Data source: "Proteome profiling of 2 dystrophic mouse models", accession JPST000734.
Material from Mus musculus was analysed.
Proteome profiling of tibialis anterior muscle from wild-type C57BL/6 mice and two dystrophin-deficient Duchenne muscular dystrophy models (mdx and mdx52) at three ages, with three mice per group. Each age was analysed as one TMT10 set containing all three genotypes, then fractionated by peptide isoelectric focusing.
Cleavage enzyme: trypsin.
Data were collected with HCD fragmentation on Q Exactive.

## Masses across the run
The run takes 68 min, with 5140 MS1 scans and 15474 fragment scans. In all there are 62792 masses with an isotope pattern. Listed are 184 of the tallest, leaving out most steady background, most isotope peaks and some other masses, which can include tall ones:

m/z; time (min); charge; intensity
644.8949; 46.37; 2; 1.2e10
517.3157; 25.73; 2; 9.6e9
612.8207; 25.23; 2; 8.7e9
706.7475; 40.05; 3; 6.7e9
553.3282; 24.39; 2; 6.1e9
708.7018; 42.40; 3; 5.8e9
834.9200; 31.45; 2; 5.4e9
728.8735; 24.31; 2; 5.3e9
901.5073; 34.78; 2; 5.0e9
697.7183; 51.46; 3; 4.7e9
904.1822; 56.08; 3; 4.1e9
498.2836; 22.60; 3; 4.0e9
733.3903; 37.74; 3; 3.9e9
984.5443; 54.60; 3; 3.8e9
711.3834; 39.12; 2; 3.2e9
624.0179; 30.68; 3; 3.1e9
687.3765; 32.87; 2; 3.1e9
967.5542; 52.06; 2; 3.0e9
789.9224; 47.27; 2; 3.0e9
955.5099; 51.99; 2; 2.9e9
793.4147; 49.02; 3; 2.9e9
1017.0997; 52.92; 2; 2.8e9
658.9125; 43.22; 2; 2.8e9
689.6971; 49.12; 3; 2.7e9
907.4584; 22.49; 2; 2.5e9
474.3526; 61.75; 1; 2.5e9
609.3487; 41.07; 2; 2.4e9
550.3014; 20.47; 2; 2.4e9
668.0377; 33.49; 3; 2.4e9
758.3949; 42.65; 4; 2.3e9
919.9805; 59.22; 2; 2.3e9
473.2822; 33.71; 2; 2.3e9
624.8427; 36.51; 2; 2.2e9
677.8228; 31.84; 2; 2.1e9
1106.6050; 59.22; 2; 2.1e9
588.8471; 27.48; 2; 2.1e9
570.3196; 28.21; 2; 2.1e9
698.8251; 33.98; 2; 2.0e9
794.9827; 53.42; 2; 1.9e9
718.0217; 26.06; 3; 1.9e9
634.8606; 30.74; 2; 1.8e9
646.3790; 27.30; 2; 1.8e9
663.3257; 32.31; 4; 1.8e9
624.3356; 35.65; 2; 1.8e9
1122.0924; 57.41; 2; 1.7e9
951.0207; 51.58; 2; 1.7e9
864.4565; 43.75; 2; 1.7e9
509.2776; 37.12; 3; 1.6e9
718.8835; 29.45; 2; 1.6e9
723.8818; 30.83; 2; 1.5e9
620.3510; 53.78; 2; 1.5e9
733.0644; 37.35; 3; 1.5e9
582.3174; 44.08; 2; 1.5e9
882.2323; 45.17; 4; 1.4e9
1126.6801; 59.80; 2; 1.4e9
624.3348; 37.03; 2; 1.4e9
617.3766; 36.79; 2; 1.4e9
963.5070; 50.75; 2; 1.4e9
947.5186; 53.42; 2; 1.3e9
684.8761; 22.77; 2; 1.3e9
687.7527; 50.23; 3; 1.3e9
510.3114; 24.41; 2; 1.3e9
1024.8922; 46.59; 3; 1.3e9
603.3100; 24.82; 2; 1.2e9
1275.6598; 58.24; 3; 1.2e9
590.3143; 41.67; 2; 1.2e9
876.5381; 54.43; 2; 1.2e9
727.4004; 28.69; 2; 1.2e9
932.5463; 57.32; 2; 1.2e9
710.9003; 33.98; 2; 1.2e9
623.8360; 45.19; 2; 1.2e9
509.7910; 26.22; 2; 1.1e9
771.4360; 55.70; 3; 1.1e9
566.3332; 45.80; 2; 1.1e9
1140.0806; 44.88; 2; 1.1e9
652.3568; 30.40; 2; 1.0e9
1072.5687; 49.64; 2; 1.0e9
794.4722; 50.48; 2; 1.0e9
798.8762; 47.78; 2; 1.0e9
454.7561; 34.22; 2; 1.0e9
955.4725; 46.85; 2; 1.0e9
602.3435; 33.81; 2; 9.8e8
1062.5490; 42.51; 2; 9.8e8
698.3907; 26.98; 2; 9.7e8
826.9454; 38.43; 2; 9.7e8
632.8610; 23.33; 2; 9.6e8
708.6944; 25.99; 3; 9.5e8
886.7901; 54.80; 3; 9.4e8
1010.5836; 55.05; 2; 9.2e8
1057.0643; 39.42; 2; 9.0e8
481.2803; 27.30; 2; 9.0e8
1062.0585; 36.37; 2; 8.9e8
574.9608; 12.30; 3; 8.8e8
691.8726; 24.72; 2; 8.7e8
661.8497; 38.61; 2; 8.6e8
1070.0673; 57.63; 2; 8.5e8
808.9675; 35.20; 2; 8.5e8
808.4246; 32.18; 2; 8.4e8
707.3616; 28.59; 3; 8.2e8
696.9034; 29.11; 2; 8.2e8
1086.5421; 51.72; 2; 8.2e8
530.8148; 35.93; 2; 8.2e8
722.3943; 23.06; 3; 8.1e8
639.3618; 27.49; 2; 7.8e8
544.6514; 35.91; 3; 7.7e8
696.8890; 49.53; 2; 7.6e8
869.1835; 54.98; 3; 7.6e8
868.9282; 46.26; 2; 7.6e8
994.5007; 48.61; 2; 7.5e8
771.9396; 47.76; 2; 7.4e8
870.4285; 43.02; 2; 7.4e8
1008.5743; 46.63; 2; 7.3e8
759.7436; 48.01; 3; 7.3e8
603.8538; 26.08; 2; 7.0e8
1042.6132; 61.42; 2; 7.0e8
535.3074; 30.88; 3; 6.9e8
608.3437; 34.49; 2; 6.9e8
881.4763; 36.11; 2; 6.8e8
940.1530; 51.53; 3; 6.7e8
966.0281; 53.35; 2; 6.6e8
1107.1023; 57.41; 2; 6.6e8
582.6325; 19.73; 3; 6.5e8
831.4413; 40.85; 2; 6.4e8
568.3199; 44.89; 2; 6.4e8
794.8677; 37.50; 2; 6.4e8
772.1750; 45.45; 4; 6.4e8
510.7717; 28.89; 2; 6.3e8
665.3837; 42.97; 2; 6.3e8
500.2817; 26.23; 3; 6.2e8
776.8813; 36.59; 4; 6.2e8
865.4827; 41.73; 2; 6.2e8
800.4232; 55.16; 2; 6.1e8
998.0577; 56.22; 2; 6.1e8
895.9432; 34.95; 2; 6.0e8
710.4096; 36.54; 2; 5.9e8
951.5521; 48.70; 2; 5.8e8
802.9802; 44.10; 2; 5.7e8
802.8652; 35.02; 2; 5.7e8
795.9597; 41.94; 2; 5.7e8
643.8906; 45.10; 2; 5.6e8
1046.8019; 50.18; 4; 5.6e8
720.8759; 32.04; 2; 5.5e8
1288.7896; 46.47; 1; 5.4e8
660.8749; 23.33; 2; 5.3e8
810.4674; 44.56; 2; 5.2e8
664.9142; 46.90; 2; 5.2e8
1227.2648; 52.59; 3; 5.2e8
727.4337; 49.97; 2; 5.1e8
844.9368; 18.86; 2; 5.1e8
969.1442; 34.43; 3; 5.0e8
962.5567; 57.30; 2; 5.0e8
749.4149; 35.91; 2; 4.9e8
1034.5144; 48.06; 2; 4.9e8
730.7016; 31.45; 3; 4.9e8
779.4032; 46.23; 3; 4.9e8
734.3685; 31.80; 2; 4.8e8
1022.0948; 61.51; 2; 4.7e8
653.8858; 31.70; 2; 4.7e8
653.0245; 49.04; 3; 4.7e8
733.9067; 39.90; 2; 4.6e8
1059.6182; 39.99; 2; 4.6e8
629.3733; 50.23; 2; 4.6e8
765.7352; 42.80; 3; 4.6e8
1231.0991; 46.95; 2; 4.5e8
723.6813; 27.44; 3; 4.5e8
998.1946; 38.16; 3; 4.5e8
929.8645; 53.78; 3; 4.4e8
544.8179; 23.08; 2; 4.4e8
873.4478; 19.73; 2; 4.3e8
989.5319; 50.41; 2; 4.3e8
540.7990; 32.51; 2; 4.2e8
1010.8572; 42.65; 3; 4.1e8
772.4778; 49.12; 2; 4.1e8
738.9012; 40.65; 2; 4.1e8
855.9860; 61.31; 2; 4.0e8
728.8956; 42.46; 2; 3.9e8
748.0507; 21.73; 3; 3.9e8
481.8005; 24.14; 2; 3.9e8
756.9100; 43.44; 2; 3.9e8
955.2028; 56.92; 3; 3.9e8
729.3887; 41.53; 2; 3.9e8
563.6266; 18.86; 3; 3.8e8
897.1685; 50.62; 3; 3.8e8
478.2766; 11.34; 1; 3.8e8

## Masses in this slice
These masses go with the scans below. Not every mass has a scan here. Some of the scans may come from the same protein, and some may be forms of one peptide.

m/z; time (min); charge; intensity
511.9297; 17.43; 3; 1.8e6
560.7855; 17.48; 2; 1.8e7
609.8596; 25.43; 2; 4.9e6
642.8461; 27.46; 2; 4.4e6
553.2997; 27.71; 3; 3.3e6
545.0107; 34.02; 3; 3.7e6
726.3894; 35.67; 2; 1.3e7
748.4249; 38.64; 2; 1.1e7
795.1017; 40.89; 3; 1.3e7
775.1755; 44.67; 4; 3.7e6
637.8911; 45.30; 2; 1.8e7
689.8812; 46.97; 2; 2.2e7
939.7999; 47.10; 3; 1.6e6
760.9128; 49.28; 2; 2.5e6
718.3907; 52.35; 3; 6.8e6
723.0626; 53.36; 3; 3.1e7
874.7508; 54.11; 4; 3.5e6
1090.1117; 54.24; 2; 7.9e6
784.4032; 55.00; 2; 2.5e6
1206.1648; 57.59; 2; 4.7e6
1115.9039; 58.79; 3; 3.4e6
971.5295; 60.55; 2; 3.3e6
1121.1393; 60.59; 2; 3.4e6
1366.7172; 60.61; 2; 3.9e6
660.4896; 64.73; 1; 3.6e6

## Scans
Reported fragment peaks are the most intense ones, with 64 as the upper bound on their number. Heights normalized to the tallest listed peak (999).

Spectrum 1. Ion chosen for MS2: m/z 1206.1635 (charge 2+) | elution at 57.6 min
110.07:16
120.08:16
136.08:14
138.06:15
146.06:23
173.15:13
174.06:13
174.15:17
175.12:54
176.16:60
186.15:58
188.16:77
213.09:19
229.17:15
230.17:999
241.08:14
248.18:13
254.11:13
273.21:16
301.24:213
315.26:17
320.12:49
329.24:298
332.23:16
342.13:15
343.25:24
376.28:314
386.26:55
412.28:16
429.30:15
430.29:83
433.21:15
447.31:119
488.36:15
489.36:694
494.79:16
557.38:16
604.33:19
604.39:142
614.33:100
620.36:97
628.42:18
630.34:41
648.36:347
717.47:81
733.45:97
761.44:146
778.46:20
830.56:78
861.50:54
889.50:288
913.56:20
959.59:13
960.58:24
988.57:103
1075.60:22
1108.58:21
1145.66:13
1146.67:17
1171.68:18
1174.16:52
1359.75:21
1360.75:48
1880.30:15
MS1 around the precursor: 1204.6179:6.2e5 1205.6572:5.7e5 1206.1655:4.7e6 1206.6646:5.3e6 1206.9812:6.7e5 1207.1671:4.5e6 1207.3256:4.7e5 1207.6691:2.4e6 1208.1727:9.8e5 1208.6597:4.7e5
Labelled peaks: 376.28 y1, 489.36 y2, 604.39 y3, 717.47 y4, 830.56 y5, 959.59 y6, 329.24 b1, 430.29 b2, 648.36 b3, 761.44 b4, 889.50 b5, 988.57 b6, 1075.60 b7, 1171.68 y8-CH4SO, 1359.75 y10-CH4SO, 412.28 b2-H2O, 630.34 b3-H2O, 301.24 a1, 620.36 a3, 733.45 a4, 861.50 a5, 960.58 a6, 1174.16 prec-CH4SO 2+, 320.12 TW[Dioxidation] internal, 433.21 TW[Dioxidation]I internal, 230.17 cleaved tag
Best hit: [TMT6plex]-VTW[Dioxidation]IQVSTM[Oxidation]EELLDLK[TMT6plex] (90%)
Protein: Xanthine dehydrogenase/oxidase (Xdh, Q00519)

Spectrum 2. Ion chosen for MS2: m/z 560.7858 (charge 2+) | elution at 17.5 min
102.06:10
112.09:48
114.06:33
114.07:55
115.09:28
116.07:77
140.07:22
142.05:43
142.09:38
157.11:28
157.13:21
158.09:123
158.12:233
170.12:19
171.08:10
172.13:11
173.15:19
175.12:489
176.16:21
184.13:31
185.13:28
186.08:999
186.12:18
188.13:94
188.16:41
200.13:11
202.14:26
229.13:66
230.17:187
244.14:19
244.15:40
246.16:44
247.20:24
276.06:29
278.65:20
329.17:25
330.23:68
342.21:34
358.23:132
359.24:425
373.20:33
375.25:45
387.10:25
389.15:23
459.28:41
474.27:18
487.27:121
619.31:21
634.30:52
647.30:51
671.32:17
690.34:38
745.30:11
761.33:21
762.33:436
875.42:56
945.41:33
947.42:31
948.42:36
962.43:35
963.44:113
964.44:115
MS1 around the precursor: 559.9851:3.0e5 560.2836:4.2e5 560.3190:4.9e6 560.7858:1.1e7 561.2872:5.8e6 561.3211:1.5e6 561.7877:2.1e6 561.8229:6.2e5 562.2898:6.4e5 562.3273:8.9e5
Labelled peaks: 175.12 y1, 246.16 y2, 359.24 y3, 474.27 y4, 634.30 y5, 358.23 b1, 487.27 b2, 647.30 b3, 762.33 b4, 875.42 b5, 157.11 y1-H2O, 158.09 y1-NH3, 229.13 y2-NH3, 342.21 y3-NH3, 745.30 b4-NH3, 330.23 a1, 459.28 a2, 619.31 a3, 157.13 IA-CO internal, 185.13 IA internal, 276.06 C[Carbamidomethyl]D internal, 389.15 C[Carbamidomethyl]DI internal, 102.06 immonium E, 112.09 immonium R-NH3, 230.17 cleaved tag
Best hit: [TMT6plex]-QEC[Carbamidomethyl]DIAR (99%)
Protein: Junctophilin-1 (Jph1, Q9ET80)

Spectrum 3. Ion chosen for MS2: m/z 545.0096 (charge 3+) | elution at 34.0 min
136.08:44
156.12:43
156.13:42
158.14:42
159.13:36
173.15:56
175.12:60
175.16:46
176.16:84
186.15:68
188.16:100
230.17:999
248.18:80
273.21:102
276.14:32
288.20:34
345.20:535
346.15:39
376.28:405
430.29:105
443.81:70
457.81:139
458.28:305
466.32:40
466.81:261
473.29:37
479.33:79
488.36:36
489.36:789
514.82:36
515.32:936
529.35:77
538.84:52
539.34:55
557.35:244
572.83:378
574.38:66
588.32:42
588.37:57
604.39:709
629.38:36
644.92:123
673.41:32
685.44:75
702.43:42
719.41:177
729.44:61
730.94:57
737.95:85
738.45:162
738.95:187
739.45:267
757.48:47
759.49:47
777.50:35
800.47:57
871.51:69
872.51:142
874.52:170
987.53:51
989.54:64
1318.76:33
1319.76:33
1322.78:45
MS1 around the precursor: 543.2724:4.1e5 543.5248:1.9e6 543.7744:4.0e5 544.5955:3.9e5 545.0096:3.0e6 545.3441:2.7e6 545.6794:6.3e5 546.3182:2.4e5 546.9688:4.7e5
Labelled peaks: 376.28 y1, 489.36 y2, 604.39 y3, 719.41 y4, 538.84 y5 2+, 588.37 y6 2+, 644.92 y7 2+, 345.20 b1, 458.28 b2, 557.35 b3, 457.81 b4 2+, 515.32 b5 2+, 572.83 b6 2+, 629.38 b7 2+, 430.29 a2, 529.35 a3, 473.29 K[TMT6plex]D internal, 588.32 K[TMT6plex]DD internal, 685.44 LVK[TMT6plex]D internal, 230.17 cleaved tag, 539.34 y5 2+ 13C
Best hit: [TMT6plex]-DLVK[TMT6plex]DDIK[TMT6plex] (99%)
Protein: Pyruvate dehydrogenase protein X component, mitochondrial (Pdhx, Q8BKZ9)

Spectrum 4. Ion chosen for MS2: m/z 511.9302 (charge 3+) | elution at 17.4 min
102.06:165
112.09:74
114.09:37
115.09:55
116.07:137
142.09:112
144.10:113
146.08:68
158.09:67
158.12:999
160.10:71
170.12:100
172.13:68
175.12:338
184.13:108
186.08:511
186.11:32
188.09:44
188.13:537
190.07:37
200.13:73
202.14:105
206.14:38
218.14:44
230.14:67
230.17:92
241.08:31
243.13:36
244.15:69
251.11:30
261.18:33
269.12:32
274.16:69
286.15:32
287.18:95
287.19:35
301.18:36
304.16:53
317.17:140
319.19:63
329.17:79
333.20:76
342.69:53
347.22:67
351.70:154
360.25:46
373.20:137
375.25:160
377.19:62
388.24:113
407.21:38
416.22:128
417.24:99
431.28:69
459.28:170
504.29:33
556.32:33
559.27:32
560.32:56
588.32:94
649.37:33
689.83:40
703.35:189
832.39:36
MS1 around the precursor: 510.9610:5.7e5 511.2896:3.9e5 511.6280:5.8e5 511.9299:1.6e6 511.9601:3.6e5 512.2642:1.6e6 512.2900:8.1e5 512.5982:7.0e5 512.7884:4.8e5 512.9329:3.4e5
Labelled peaks: 175.12 y1, 304.16 y2, 417.24 y3, 287.18 y4 2+, 351.70 y5 2+, 416.22 y6 2+, 287.19 b1, 388.24 b2, 459.28 b3, 588.32 b4, 703.35 b5, 832.39 b6, 559.27 b8 2+, 158.09 y1-NH3, 286.15 y2-H2O, 556.32 y4-NH3, 342.69 y5-H2O 2+, 407.21 y6-H2O 2+, 360.25 a2, 431.28 a3, 560.32 a4, 102.06 immonium E, 112.09 immonium R-NH3, 230.17 cleaved tag
Best hit: [TMT6plex]-GTAEDEERLER (99%)
Protein: Carnosine N-methyltransferase (Carnmt1, Q80UY1)

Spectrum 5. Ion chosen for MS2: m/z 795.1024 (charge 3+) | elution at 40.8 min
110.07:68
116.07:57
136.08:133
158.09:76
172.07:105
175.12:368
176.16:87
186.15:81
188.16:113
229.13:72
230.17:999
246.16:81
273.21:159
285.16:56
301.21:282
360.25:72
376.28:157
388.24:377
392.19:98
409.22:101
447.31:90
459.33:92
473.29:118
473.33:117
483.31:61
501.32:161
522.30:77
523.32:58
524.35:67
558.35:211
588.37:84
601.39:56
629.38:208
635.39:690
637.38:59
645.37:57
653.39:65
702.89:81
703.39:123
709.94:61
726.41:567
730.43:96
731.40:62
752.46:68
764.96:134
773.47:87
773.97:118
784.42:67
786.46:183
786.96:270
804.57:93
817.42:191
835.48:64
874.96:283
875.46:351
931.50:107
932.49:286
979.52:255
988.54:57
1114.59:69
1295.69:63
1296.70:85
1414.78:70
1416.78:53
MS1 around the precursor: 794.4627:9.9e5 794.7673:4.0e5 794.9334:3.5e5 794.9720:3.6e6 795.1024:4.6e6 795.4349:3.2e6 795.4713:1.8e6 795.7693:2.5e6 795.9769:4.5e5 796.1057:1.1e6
Labelled peaks: 175.12 y1, 246.16 y2, 409.22 y3, 522.30 y4, 635.39 y5, 979.52 y8, 726.41 y10 2+, 301.21 b1, 388.24 b2, 501.32 b3, 558.35 b4, 629.38 b5, 730.43 b6, 932.49 b8, 645.37 b9 2+, 702.89 b10 2+, 874.96 b13 2+, 931.50 b14 2+, 158.09 y1-NH3, 229.13 y2-NH3, 392.19 y3-NH3, 483.31 b3-H2O, 273.21 a1, 360.25 a2, 473.33 a3, 601.39 a5, 473.29 N[Deamidated]K[TMT6plex] internal, 136.08 immonium Y, 230.17 cleaved tag, 703.39 b10 2+ 13C, 875.46 b13 2+ 13C
Best hit: [TMT6plex]-ASIGATSN[Deamidated]K[TMT6plex]DTQDILYAR (99%)
Protein: Citramalyl-CoA lyase, mitochondrial (Clybl, Q8R4N0)

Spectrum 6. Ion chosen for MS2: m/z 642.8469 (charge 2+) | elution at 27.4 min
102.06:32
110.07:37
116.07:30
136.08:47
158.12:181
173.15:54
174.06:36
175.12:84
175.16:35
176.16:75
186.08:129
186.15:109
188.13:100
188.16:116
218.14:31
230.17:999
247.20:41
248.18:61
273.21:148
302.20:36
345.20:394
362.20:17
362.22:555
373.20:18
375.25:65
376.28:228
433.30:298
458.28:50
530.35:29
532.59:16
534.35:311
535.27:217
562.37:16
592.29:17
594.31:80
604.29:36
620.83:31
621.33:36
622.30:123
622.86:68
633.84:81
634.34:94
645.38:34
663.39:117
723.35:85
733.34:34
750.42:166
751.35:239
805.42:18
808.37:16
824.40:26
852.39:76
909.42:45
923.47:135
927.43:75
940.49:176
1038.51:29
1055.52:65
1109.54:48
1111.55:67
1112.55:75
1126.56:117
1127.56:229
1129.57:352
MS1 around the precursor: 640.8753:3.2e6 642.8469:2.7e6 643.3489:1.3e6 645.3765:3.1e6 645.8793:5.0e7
Labelled peaks: 376.28 y1, 433.30 y2, 534.35 y3, 663.39 y4, 750.42 y5, 940.49 y6, 345.20 b1, 535.27 b2, 622.30 b3, 751.35 b4, 852.39 b5, 909.42 b6, 645.38 y4-H2O, 923.47 y6-NH3, 604.29 b3-H2O, 733.34 b4-H2O, 594.31 a3, 723.35 a4, 824.40 a5, 633.84 prec-H2O 2+, 102.06 immonium E, 230.17 cleaved tag, 634.34 prec-H2O 2+ 13C
Best hit: [TMT6plex]-DW[Trp->Kynurenin]SETGK[TMT6plex] (90%)
Protein: Carnosine N-methyltransferase (Carnmt1, Q80UY1)

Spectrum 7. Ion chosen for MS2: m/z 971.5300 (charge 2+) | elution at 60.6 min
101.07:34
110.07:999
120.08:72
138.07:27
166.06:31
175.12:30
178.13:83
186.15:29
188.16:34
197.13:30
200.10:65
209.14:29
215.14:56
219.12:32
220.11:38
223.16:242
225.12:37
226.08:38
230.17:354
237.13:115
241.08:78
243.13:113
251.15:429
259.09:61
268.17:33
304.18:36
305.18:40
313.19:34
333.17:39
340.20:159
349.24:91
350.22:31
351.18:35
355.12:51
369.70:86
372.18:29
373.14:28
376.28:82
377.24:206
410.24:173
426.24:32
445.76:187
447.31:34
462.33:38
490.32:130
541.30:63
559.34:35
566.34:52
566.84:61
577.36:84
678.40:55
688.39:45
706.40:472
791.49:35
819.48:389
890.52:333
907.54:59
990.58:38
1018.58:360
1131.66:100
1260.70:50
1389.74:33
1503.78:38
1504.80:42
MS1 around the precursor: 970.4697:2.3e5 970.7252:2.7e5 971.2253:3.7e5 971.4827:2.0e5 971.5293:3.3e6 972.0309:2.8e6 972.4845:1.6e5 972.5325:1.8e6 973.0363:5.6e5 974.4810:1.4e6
Labelled peaks: 340.20 y3, 377.24 b1, 490.32 b2, 577.36 b3, 706.40 b4, 819.48 b5, 890.52 b6, 1018.58 b7, 1131.66 b8, 1260.70 b9, 1389.74 b10, 559.34 b3-H2O, 688.39 b4-H2O, 349.24 a1, 462.33 a2, 678.40 a4, 791.49 a5, 990.58 a7, 200.10 AQ internal, 209.14 VH-CO internal, 215.14 EL-CO internal, 223.16 HL-CO internal, 225.12 EL-H2O internal, 237.13 VH internal, 241.08 EE-H2O internal, 243.13 EL internal, 251.15 HL internal, 259.09 EE internal, 313.19 LAQ internal, 350.22 VHL internal, 351.18 NVH internal, 355.12 EEN-H2O internal, 372.18 LEE internal, 373.14 EEN internal, 101.07 immonium Q, 110.07 immonium H, 120.08 immonium F, 230.17 cleaved tag
Best hit: [TMT6plex]-FLSELAQLEENVHLA (99%)
Protein: Myomesin 2 (Myom2, Q14BI5)

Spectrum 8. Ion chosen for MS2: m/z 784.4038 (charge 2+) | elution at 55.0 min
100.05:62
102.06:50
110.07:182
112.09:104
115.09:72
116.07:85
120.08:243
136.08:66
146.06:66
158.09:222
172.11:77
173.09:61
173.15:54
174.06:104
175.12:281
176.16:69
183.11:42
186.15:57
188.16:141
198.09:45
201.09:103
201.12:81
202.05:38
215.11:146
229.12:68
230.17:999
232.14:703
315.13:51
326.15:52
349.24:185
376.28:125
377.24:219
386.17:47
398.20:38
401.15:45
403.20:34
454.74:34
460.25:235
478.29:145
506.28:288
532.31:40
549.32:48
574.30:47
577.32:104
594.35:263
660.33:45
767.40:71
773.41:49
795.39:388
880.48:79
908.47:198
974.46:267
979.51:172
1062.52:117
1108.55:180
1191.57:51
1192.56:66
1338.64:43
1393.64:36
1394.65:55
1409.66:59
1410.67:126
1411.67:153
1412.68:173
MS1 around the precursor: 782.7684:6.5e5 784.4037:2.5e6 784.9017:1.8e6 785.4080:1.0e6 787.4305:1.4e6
Labelled peaks: 175.12 y1, 232.14 y2, 460.25 y4, 660.33 y6, 773.41 y7, 1062.52 y9, 1191.57 y10, 377.24 b1, 506.28 b2, 577.32 b3, 795.39 b4, 908.47 b5, 979.51 b6, 1108.55 b7, 158.09 y1-NH3, 215.11 y2-NH3, 974.46 y8-NH3, 349.24 a1, 478.29 a2, 549.32 a3, 767.40 a4, 880.48 a5, 173.09 EA-CO internal, 201.09 EA internal, 201.12 EV-CO internal, 229.12 EV internal, 403.20 AW[Dioxidation]L internal, 102.06 immonium E, 112.09 immonium R-NH3, 120.08 immonium F, 230.17 cleaved tag, 1192.56 y10 13C
Best hit: [TMT6plex]-FEAW[Dioxidation]LAEVEGR (90%)
Protein: Formin-binding protein 1 (Fnbp1, Q80TY0)

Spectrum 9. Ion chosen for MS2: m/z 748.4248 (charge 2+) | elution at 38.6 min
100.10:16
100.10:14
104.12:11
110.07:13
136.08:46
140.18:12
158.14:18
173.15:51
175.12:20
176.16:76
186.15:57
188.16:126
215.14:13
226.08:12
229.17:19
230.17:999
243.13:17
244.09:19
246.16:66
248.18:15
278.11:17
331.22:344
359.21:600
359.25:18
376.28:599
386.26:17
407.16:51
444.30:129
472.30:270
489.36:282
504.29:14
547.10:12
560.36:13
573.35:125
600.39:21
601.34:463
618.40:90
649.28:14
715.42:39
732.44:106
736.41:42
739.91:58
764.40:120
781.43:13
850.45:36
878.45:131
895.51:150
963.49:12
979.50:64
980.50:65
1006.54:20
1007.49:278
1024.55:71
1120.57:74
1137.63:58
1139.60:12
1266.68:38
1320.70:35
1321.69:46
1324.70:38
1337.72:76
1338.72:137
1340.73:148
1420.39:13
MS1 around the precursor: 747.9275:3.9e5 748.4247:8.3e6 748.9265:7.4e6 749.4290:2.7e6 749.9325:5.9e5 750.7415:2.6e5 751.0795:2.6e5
Labelled peaks: 376.28 y1, 489.36 y2, 618.40 y3, 732.44 y4, 895.51 y5, 1024.55 y6, 1137.63 y7, 359.21 b1, 472.30 b2, 601.34 b3, 764.40 b4, 878.45 b5, 1007.49 b6, 1120.57 b7, 359.25 y1-NH3, 600.39 y3-H2O, 715.42 y4-NH3, 1006.54 y6-H2O, 331.22 a1, 444.30 a2, 573.35 a3, 736.41 a4, 850.45 a5, 979.50 a6, 739.91 prec-NH3 2+, 215.14 LE-CO internal, 226.08 NE-H2O internal, 243.13 LE internal, 244.09 NE internal, 278.11 YN internal, 407.16 EYN internal, 136.08 immonium Y, 230.17 cleaved tag, 980.50 a6 13C
Best hit: [TMT6plex]-ELEYNEIK[TMT6plex] (99%)
Protein: DDB1- and CUL4-associated factor 11 (Dcaf11, Q91VU6)

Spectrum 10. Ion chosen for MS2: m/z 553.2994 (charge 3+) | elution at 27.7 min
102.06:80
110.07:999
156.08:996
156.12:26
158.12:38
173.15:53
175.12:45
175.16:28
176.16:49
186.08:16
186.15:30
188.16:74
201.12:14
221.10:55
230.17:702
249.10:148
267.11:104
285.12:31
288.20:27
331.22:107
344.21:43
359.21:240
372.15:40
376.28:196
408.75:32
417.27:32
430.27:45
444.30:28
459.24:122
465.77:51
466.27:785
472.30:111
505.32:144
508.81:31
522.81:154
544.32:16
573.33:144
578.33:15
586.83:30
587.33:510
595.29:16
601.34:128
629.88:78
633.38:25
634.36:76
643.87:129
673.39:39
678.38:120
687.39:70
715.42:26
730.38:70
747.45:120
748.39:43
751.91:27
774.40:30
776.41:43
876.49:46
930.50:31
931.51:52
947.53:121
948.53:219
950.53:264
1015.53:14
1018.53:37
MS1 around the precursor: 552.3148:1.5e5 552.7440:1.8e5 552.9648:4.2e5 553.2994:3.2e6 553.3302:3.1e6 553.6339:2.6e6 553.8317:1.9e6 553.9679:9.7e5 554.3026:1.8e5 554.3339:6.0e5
Labelled peaks: 156.08 y1, 285.12 y2, 372.15 y3, 344.21 b1, 459.24 b2, 408.75 b3 2+, 466.27 b4 2+, 522.81 b5 2+, 587.33 b6 2+, 643.87 b7 2+, 687.39 b8 2+, 751.91 b9 2+, 267.11 y2-H2O, 578.33 b6-H2O 2+, 678.38 b8-H2O 2+, 201.12 LS internal, 715.42 K[TMT6plex]DIE internal, 102.06 immonium E, 110.07 immonium H, 230.17 cleaved tag
Best hit: [TMT6plex]-NDK[TMT6plex]DIELSEH (99%)
Protein: Myomesin 2 (Myom2, Q14BI5)

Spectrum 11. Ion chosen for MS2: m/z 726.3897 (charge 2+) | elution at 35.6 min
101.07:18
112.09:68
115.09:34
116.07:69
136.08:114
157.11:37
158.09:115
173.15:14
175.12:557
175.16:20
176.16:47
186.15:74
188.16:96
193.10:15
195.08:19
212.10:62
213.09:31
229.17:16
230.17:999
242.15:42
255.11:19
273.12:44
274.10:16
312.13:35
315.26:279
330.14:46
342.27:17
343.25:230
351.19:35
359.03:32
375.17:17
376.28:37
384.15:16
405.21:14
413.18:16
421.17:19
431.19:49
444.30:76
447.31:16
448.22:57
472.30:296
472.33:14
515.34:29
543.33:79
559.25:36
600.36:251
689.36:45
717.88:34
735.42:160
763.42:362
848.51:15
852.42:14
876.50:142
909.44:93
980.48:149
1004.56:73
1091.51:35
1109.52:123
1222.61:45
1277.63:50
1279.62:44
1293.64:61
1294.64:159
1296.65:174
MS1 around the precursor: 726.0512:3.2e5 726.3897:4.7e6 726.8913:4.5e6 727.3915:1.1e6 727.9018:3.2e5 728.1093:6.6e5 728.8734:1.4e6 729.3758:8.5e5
Labelled peaks: 175.12 y1, 448.22 y4, 689.36 y6, 852.42 y7, 909.44 y8, 980.48 y9, 1109.52 y10, 343.25 b1, 472.30 b2, 543.33 b3, 600.36 b4, 763.42 b5, 876.50 b6, 1004.56 b7, 157.11 y1-H2O, 158.09 y1-NH3, 273.12 y2-NH3, 330.14 y3-NH3, 431.19 y4-NH3, 559.25 y5-NH3, 1091.51 y10-H2O, 315.26 a1, 444.30 a2, 515.34 a3, 735.42 a5, 848.51 a6, 717.88 prec-NH3 2+, 242.15 IQ internal, 274.10 TGD internal, 405.21 YIQ internal, 421.17 EAGY internal, 101.07 immonium Q, 112.09 immonium R-NH3, 136.08 immonium Y, 230.17 cleaved tag
Best hit: [TMT6plex]-IEAGYIQTGDR (99%)
Protein: HBS1-like protein (Hbs1l, Q69ZS7)

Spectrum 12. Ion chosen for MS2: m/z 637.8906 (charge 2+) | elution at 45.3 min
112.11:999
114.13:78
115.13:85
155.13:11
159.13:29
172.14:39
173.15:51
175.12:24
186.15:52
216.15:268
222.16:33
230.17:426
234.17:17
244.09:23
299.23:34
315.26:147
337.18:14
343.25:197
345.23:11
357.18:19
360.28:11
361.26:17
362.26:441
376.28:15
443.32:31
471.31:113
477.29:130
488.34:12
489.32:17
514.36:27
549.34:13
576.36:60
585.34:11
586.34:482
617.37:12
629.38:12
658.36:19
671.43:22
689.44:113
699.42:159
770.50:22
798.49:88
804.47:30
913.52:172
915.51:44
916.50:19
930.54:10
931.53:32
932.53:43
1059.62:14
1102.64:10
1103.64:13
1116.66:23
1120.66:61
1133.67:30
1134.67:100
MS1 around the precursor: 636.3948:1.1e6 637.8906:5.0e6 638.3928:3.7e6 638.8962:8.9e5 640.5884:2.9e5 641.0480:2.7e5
Labelled peaks: 376.28 y1, 576.36 y3, 689.44 y4, 804.47 y5, 932.53 y6, 343.25 b1, 471.31 b2, 586.34 b3, 699.42 b4, 671.43 y4-H2O, 315.26 a1, 443.32 a2, 629.38 prec-NH3 2+, 357.18 QDI internal, 230.17 cleaved tag
Best hit: [TMT6plex]-LQDIE[Methyl]GK[TMT6plex] (90%)
Protein: Cytochrome P450 20A1 (Cyp20a1, Q8BKE6)

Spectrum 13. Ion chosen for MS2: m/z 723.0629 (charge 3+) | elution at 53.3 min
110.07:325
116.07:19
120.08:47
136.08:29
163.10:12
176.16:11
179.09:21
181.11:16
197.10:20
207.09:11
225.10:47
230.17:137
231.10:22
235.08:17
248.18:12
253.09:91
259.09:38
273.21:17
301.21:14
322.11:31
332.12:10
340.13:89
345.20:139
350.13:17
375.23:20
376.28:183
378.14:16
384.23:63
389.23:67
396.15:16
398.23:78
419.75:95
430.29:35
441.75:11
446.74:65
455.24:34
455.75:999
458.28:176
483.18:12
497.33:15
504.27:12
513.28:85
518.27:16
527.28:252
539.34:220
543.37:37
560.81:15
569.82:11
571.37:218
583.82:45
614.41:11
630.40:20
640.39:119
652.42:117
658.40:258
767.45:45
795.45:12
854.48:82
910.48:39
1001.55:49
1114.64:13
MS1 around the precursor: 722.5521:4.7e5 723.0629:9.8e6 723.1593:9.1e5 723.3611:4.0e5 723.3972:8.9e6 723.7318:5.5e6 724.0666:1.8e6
Labelled peaks: 376.28 y1, 539.34 y2, 652.42 y3, 767.45 y4, 854.48 y5, 1001.55 y6, 1114.64 y7, 345.20 b1, 458.28 b2, 571.37 b3, 658.40 b4, 795.45 b5, 398.23 b5 2+, 910.48 b6, 455.75 b6 2+, 527.28 b7 2+, 583.82 b8 2+, 640.39 b4-H2O, 389.23 b5-H2O 2+, 446.74 b6-H2O 2+, 518.27 b7-H2O 2+, 430.29 a2, 543.37 a3, 630.40 a4, 197.10 SH-CO internal, 207.09 SH-H2O internal, 225.10 SH internal, 231.10 DE[Methyl]-CO internal, 253.09 HD internal, 259.09 DE[Methyl] internal, 322.11 SHD-H2O internal, 332.12 FSD-H2O internal, 340.13 SHD internal, 350.13 FSD internal, 378.14 HDE[Methyl]-H2O internal, 396.15 HDE[Methyl] internal, 483.18 SHDE[Methyl] internal, 110.07 immonium H, 120.08 immonium F, 136.08 immonium Y, 230.17 cleaved tag
Best hit: [TMT6plex]-DLISHDE[Methyl]LFSDIYK[TMT6plex] (90%)
Protein: Translationally-controlled tumor protein (Tpt1, P63028)

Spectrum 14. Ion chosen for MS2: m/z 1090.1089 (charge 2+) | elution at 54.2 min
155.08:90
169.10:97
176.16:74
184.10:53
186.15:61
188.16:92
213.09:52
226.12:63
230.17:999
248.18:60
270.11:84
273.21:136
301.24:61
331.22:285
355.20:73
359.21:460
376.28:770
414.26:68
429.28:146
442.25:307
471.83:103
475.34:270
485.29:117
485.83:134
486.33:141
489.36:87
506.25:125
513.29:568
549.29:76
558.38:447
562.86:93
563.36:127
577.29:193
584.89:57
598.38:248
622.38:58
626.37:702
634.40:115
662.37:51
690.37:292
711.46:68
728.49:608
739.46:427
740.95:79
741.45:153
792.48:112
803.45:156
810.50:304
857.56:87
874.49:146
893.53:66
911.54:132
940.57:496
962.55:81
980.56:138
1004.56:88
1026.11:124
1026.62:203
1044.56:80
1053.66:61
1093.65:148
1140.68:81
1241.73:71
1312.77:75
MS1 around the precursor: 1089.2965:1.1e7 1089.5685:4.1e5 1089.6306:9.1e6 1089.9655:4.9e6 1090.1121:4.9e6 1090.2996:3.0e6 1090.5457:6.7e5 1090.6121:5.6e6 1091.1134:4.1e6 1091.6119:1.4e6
Labelled peaks: 376.28 y1, 475.34 y2, 622.38 y3, 792.48 y5, 1004.56 y7, 359.21 b1, 506.25 b2, 577.29 b3, 690.37 b4, 803.45 b5, 874.49 b6, 558.38 y3-CH4SO, 728.49 y5-CH4SO, 940.57 y7-CH4SO, 1053.66 y8-CH4SO, 1140.68 y9-CH4SO, 1241.73 y10-CH4SO, 1312.77 y11-CH4SO, 442.25 b2-CH4SO, 513.29 b3-CH4SO, 626.37 b4-CH4SO, 739.46 b5-CH4SO, 810.50 b6-CH4SO, 911.54 b7-CH4SO, 1044.56 b8-H2O, 331.22 a1, 549.29 a3, 662.37 a4, 270.11 PDG internal, 230.17 cleaved tag
Best hit: [TMT6plex]-EM[Oxidation]ALLATSLPDGIM[Oxidation]VK[TMT6plex] (99%)
Protein: (E3-independent) E2 ubiquitin-conjugating enzyme UBE2O (Ube2o, Q6ZPJ3)

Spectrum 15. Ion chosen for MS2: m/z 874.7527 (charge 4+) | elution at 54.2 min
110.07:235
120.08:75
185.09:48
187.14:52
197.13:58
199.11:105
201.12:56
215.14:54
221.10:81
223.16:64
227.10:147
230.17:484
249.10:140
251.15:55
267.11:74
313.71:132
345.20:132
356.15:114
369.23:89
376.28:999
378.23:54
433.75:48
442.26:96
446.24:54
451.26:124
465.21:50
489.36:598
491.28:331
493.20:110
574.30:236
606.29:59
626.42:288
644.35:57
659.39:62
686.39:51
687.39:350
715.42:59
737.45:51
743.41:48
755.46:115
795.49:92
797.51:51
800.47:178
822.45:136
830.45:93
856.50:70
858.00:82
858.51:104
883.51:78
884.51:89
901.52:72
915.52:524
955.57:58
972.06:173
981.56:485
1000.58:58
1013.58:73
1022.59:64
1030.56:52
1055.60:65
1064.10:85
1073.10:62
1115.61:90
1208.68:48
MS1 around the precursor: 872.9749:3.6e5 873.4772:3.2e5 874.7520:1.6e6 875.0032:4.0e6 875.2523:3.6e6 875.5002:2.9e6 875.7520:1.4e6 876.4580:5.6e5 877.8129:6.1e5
Labelled peaks: 376.28 y1, 489.36 y2, 626.42 y3, 313.71 y3 2+, 755.46 y4, 378.23 y4 2+, 884.51 y5, 981.56 y6, 491.28 y6 2+, 451.26 y10 3+, 345.20 b1, 446.24 b2, 574.30 b3, 687.39 b4, 800.47 b5, 901.52 b6, 1000.58 b7, 1115.61 b8, 858.00 b11 2+, 915.52 b12 2+, 972.06 b13 2+, 1022.59 b14 2+, 1073.10 b15 2+, 1208.68 b18 2+, 737.45 y4-H2O, 369.23 y4-H2O 2+, 433.75 y5-H2O 2+, 883.51 b6-H2O, 1013.58 b14-H2O 2+, 1064.10 b15-H2O 2+, 659.39 a4, 187.14 IT-CO internal, 197.13 VP internal, 199.11 PE-CO internal, 201.12 TV internal, 215.14 IT internal, 223.16 HI-CO internal, 227.10 PE internal, 249.10 EH-H2O internal, 251.15 HI internal, 267.11 EH internal, 356.15 PEE internal, 493.20 PEEH internal, 606.29 PEEHI internal, 715.42 DEK[TMT6plex]L internal, 110.07 immonium H, 230.17 cleaved tag, 858.51 b11 2+ 13C
Best hit: [TMT6plex]-DTQLITVDEK[TMT6plex]LDITTLTGVPEEHIK[TMT6plex] (99%)
Protein: NADH dehydrogenase [ubiquinone] iron-sulfur protein 4, mitochondrial (Ndufs4, Q9CXZ1)

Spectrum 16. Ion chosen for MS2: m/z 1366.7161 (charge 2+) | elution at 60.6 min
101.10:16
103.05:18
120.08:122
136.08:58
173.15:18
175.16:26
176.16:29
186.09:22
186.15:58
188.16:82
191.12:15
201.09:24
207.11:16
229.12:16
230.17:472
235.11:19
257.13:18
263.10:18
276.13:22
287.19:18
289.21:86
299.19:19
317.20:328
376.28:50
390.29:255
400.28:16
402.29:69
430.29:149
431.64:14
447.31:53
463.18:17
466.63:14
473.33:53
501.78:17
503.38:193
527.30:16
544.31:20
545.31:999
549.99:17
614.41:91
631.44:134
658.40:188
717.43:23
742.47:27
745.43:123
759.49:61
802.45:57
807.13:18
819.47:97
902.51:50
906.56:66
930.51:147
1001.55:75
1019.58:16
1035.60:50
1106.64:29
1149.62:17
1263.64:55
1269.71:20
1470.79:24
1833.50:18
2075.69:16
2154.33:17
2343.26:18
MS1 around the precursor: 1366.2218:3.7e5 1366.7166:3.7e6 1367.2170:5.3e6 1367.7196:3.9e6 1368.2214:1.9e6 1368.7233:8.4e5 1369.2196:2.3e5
Labelled peaks: no ion series assigned
Best hit: no peptide assigned

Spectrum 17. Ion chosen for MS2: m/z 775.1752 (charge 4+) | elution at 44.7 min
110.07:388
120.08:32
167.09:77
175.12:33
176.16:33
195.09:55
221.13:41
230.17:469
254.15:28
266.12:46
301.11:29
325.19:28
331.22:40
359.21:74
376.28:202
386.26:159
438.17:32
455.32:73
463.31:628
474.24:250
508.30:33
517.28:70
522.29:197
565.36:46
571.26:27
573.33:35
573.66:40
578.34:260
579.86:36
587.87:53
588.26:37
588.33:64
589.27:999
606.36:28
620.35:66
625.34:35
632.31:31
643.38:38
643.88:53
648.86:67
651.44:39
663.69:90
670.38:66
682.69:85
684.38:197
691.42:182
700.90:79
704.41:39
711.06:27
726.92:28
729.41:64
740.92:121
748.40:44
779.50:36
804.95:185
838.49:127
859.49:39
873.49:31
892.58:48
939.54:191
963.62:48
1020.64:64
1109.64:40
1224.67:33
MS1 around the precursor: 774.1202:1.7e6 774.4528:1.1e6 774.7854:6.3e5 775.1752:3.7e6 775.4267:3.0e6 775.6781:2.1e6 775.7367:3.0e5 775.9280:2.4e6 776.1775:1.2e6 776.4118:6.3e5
Labelled peaks: 376.28 y1, 463.31 y2, 578.34 y3, 691.42 y4, 838.49 y5, 939.54 y6, 1109.64 y8, 1224.67 y9, 359.21 b1, 474.24 b2, 589.27 b3, 522.29 b5 2+, 620.35 b7 2+, 648.86 b8 2+, 684.38 b9 2+, 740.92 b10 2+, 804.95 b12 2+, 873.49 b13 2+, 625.34 b14 3+, 663.69 b15 3+, 682.69 b16 3+, 571.26 b3-H2O, 331.22 a1, 167.09 GH-CO internal, 195.09 GH internal, 254.15 PVG internal, 266.12 HQ internal, 301.11 QDG internal, 325.19 PVGA internal, 438.17 GHQD internal, 455.32 PK[TMT6plex] internal, 651.44 PK[TMT6plex]PV internal, 779.50 PK[TMT6plex]PVGA internal, 110.07 immonium H, 120.08 immonium F, 230.17 cleaved tag
Best hit: [TMT6plex]-EDDPK[TMT6plex]PVGALAGHQDGITFIDSK[TMT6plex] (99%)
Protein: DDB1- and CUL4-associated factor 11 (Dcaf11, Q91VU6)

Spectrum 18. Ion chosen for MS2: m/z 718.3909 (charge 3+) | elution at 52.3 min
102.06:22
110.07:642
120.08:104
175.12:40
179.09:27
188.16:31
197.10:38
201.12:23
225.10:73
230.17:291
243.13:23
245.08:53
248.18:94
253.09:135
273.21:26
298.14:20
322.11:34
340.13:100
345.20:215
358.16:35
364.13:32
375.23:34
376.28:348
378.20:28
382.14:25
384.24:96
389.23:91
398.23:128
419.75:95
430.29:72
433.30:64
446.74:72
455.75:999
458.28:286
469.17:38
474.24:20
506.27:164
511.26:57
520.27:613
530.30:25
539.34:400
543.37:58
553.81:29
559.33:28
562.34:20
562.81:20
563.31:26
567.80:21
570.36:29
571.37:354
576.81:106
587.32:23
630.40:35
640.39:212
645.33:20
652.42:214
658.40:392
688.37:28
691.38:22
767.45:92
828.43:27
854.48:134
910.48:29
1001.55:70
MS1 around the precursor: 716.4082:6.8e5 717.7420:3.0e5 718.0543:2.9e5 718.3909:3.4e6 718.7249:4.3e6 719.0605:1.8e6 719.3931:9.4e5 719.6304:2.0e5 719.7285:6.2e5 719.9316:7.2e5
Compared with scan 13, this peptide measures about 14.02 Da lighter. The peaks in common include scan 13's b6, b6 2+, y1, y2, y3, y4, y5 and y6. Shifted by that mass, divided by the ion's charge: that scan's b7 2+ to 520.27, b8 2+ to 576.81.
Labelled peaks: 376.28 y1, 539.34 y2, 652.42 y3, 767.45 y4, 854.48 y5, 1001.55 y6, 345.20 b1, 458.28 b2, 571.37 b3, 658.40 b4, 398.23 b5 2+, 910.48 b6, 455.75 b6 2+, 520.27 b7 2+, 576.81 b8 2+, 640.39 b4-H2O, 389.23 b5-H2O 2+, 446.74 b6-H2O 2+, 511.26 b7-H2O 2+, 567.80 b8-H2O 2+, 430.29 a2, 543.37 a3, 630.40 a4, 197.10 SH-CO internal, 201.12 IS internal, 225.10 SH internal, 243.13 EL internal, 245.08 DE internal, 253.09 HD internal, 322.11 SHD-H2O internal, 340.13 SHD internal, 358.16 DEL internal, 364.13 HDE-H2O internal, 382.14 HDE internal, 469.17 SHDE internal, 102.06 immonium E, 110.07 immonium H, 120.08 immonium F, 230.17 cleaved tag
Best hit: [TMT6plex]-DLISHDELFSDIYK[TMT6plex] (99%)
Protein: Translationally-controlled tumor protein (Tpt1, P63028)

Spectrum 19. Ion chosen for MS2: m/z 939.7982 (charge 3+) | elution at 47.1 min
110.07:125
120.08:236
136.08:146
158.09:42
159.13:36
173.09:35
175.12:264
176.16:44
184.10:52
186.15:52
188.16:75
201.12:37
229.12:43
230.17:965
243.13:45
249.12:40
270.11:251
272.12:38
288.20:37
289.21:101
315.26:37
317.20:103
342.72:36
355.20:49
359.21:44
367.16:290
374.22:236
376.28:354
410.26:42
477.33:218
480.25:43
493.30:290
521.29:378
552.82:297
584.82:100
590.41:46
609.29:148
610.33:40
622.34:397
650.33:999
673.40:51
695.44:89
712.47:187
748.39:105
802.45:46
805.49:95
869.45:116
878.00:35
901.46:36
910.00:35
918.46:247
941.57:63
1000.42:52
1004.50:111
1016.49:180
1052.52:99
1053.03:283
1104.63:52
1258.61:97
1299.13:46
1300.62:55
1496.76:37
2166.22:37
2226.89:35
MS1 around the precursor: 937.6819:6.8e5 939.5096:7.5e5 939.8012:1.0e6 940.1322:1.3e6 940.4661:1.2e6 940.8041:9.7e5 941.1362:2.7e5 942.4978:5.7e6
Labelled peaks: 175.12 y1, 584.82 y7 2+, 317.20 b1, 374.22 b2, 521.29 b3, 650.33 b4, 901.46 b7, 1016.49 b8, 1258.61 b10, 158.09 y1-NH3, 712.47 y4-CH4SO, 941.57 y6-CH4SO, 552.82 y7-CH4SO 2+, 289.21 a1, 493.30 a3, 622.34 a4, 918.46 prec-CH4SO 3+, 270.11 PGD internal, 367.16 PPGD internal, 480.25 PPGDI internal, 609.29 PPGDIE internal, 120.08 immonium F, 136.08 immonium Y, 230.17 cleaved tag
Best hit: [TMT6plex]-SGFEPPGDIEFEDYTQPM[Oxidation]K[TMT6plex]R (80%); or something else (20%)
Protein: Formin-binding protein 1 (Fnbp1, Q80TY0), if the peptide is right

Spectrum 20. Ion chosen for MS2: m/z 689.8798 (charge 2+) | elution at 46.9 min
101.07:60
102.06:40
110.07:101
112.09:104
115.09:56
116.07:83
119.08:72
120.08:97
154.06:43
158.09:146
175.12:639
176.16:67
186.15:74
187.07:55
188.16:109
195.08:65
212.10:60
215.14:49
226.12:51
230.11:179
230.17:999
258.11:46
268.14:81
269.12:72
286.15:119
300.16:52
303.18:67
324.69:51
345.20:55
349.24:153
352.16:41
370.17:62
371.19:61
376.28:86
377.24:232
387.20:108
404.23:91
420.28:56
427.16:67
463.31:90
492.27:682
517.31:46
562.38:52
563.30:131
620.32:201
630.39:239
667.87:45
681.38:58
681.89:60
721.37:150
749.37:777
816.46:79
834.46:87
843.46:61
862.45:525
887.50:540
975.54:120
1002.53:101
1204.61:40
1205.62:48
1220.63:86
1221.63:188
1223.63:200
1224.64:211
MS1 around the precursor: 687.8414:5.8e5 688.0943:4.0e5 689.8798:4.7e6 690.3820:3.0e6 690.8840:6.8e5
Labelled peaks: 175.12 y1, 303.18 y2, 404.23 y3, 517.31 y4, 630.39 y5, 816.46 y7, 887.50 y8, 1002.53 y9, 377.24 b1, 492.27 b2, 563.30 b3, 620.32 b4, 749.37 b5, 862.45 b6, 975.54 b7, 158.09 y1-NH3, 286.15 y2-NH3, 387.20 y3-NH3, 349.24 a1, 721.37 a5, 834.46 a6, 187.07 DA internal, 212.10 TQ-H2O internal, 215.14 IT internal, 230.11 TQ internal, 258.11 AGE internal, 300.16 GEL internal, 371.19 AGEL internal, 101.07 immonium Q, 102.06 immonium E, 112.09 immonium R-NH3, 120.08 immonium F, 230.17 cleaved tag
Best hit: [TMT6plex]-FDAGELITQR (99%)
Protein: Prohibitin 1 (Phb1, P67778)

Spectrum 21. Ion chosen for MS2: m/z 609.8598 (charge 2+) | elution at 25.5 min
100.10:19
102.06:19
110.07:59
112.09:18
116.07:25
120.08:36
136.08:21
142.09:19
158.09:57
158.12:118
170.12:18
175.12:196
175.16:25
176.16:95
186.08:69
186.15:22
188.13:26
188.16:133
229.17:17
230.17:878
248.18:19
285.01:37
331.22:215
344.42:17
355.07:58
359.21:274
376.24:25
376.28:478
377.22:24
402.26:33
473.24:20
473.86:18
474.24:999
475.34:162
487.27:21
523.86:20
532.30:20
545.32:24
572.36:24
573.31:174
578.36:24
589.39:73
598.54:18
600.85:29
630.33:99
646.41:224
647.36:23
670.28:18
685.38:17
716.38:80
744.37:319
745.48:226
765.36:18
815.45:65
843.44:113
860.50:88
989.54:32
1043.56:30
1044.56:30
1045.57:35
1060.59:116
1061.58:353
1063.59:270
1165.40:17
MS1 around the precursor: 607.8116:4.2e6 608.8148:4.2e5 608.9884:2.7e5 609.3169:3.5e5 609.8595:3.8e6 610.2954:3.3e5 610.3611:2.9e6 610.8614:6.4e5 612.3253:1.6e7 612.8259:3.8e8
Labelled peaks: 376.28 y1, 475.34 y2, 589.39 y3, 646.41 y4, 745.48 y5, 860.50 y6, 359.21 b1, 474.24 b2, 573.31 b3, 630.33 b4, 744.37 b5, 843.44 b6, 572.36 y3-NH3, 331.22 a1, 545.32 a3, 716.38 a5, 815.45 a6, 600.85 prec-H2O 2+, 102.06 immonium E, 230.17 cleaved tag
Best hit: [TMT6plex]-EDVGNVK[TMT6plex] (99%)
Protein: Tubulin--tyrosine ligase-like protein 12 (Ttll12, Q3UDE2)

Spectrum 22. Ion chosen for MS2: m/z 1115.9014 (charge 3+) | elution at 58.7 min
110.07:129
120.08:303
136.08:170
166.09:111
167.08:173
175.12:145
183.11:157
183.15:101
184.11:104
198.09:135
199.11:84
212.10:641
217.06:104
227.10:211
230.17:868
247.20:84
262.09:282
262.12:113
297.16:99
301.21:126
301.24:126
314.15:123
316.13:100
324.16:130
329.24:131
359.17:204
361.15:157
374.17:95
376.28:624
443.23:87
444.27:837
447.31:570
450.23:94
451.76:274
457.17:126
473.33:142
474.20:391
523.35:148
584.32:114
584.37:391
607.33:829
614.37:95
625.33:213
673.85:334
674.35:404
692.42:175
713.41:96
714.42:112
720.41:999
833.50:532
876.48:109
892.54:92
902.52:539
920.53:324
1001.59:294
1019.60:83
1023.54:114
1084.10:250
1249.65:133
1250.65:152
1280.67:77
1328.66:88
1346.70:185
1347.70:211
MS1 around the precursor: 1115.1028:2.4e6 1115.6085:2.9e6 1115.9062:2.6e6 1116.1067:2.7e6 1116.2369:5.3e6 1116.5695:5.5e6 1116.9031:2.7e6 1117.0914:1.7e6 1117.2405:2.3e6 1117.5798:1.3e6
Labelled peaks: 376.28 y1, 447.31 y2, 584.37 y3, 713.41 y4, 876.48 y5, 1023.54 y6, 1249.65 y8, 625.33 y8 2+, 1346.70 y9, 673.85 y9 2+, 329.24 b1, 444.27 b2, 607.33 b3, 720.41 b4, 833.50 b5, 920.53 b6, 1019.60 b7, 1280.67 b9, 902.52 b6-H2O, 1001.59 b7-H2O, 301.24 a1, 692.42 a4, 184.11 PN-CO internal, 199.11 PE-CO internal, 212.10 PN internal, 227.10 PE internal, 262.09 M[Oxidation]N internal, 262.12 NF internal, 324.16 PPE internal, 359.17 PNF internal, 361.15 VM[Oxidation]N internal, 374.17 PEF internal, 474.20 PNFD internal, 110.07 immonium H, 120.08 immonium F, 136.08 immonium Y, 230.17 cleaved tag, 674.35 y9 2+ 13C, 1250.65 y8 13C, 1347.70 y9 13C
Best hit: [TMT6plex]-VDYILSVM[Oxidation]NVPNFDFPPEFYEHAK[TMT6plex] (99%)
Protein: Guanine nucleotide-binding protein G(s) subunit alpha isoforms XLas (Gnas, Q6R0H7)

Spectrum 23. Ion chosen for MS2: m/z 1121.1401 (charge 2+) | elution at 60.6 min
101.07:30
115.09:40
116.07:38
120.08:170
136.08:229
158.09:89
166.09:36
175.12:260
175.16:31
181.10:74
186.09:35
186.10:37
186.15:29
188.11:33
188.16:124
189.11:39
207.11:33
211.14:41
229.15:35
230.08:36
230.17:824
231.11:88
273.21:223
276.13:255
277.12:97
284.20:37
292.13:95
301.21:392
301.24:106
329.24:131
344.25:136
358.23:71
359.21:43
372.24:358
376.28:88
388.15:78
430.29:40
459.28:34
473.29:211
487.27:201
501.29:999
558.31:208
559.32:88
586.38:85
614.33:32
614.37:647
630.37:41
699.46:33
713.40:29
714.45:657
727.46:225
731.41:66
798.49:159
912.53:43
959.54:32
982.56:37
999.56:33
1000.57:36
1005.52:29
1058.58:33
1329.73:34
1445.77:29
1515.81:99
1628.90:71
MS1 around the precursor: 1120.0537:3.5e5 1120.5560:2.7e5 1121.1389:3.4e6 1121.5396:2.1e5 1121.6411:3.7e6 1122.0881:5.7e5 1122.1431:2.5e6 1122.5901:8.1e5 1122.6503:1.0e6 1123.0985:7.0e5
Labelled peaks: 175.12 y1, 714.45 y6, 1058.58 y10, 1329.73 y13, 301.21 b1, 372.24 b2, 501.29 b3, 614.37 b4, 727.46 b5, 798.49 b6, 912.53 b7, 999.56 b8, 158.09 y1-NH3, 273.21 a1, 344.25 a2, 473.29 a3, 586.38 a4, 699.46 a5, 186.09 AN internal, 230.08 GDG internal, 284.20 GLI internal, 230.17 cleaved tag, 1000.57 b8 13C
Best hit: [TMT6plex]-AAELIANSLATAGDGLIE[Methyl]LR (85%); or something else (15%)
Protein: Prohibitin 1 (Phb1, P67778)

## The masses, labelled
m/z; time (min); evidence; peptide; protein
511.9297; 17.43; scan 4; [TMT6plex]-GTAEDEERLER; Carnmt1
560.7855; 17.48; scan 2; [TMT6plex]-QEC[Carbamidomethyl]DIAR; Jph1
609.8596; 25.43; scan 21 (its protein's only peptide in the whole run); [TMT6plex]-EDVGNVK[TMT6plex]; Ttll12 (rests on one peptide)
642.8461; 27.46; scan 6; [TMT6plex]-DW[Trp->Kynurenin]SETGK[TMT6plex]; Carnmt1
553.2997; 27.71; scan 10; [TMT6plex]-NDK[TMT6plex]DIELSEH; Myom2
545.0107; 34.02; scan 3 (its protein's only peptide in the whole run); [TMT6plex]-DLVK[TMT6plex]DDIK[TMT6plex]; Pdhx (rests on one peptide)
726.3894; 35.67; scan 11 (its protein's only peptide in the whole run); [TMT6plex]-IEAGYIQTGDR; Hbs1l (rests on one peptide)
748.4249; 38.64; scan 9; [TMT6plex]-ELEYNEIK[TMT6plex]; Dcaf11
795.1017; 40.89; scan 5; [TMT6plex]-ASIGATSN[Deamidated]K[TMT6plex]DTQDILYAR; Clybl
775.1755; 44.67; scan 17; [TMT6plex]-EDDPK[TMT6plex]PVGALAGHQDGITFIDSK[TMT6plex]; Dcaf11
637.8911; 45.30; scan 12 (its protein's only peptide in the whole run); [TMT6plex]-LQDIE[Methyl]GK[TMT6plex]; Cyp20a1 (rests on one peptide)
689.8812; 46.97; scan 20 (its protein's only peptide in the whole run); [TMT6plex]-FDAGELITQR; Phb1 (rests on one peptide)
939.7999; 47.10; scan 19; [TMT6plex]-SGFEPPGDIEFEDYTQPM[Oxidation]K[TMT6plex]R (uncertain); Fnbp1, if the peptide is right
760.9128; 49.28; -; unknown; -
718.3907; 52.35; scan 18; [TMT6plex]-DLISHDELFSDIYK[TMT6plex]; Tpt1
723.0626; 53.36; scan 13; [TMT6plex]-DLISHDE[Methyl]LFSDIYK[TMT6plex]; Tpt1
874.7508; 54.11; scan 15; [TMT6plex]-DTQLITVDEK[TMT6plex]LDITTLTGVPEEHIK[TMT6plex]; Ndufs4
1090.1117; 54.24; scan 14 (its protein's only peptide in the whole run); [TMT6plex]-EM[Oxidation]ALLATSLPDGIM[Oxidation]VK[TMT6plex]; Ube2o (rests on one peptide)
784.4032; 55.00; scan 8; [TMT6plex]-FEAW[Dioxidation]LAEVEGR; Fnbp1
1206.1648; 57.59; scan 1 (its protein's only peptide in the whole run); [TMT6plex]-VTW[Dioxidation]IQVSTM[Oxidation]EELLDLK[TMT6plex]; Xdh (rests on one peptide)
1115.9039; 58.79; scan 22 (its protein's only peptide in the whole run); [TMT6plex]-VDYILSVM[Oxidation]NVPNFDFPPEFYEHAK[TMT6plex]; Gnas (rests on one peptide)
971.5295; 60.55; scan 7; [TMT6plex]-FLSELAQLEENVHLA; Myom2
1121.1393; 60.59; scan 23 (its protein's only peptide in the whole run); [TMT6plex]-AAELIANSLATAGDGLIE[Methyl]LR; Phb1 (rests on one peptide)
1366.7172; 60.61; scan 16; unknown; -
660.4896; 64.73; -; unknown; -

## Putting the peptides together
- Scans 4 and 6: 2 peptides of Carnosine N-methyltransferase (Carnmt1, Q80UY1). These scans cover residues 44-54 and 159-165 of its 400 residues.
- Scans 7 and 10: 2 peptides of Myomesin 2 (Myom2, Q14BI5). These scans cover residues 104-118 and 1381-1390 of its 1463 residues.
- Scans 9 and 17: 2 peptides of DDB1- and CUL4-associated factor 11 (Dcaf11, Q91VU6). These scans cover residues 103-110 and 342-364 of its 549 residues.
- Scans 20 and 23: 2 peptides of Prohibitin 1 (Phb1, P67778). These scans cover residues 134-143 and 220-239 of its 272 residues.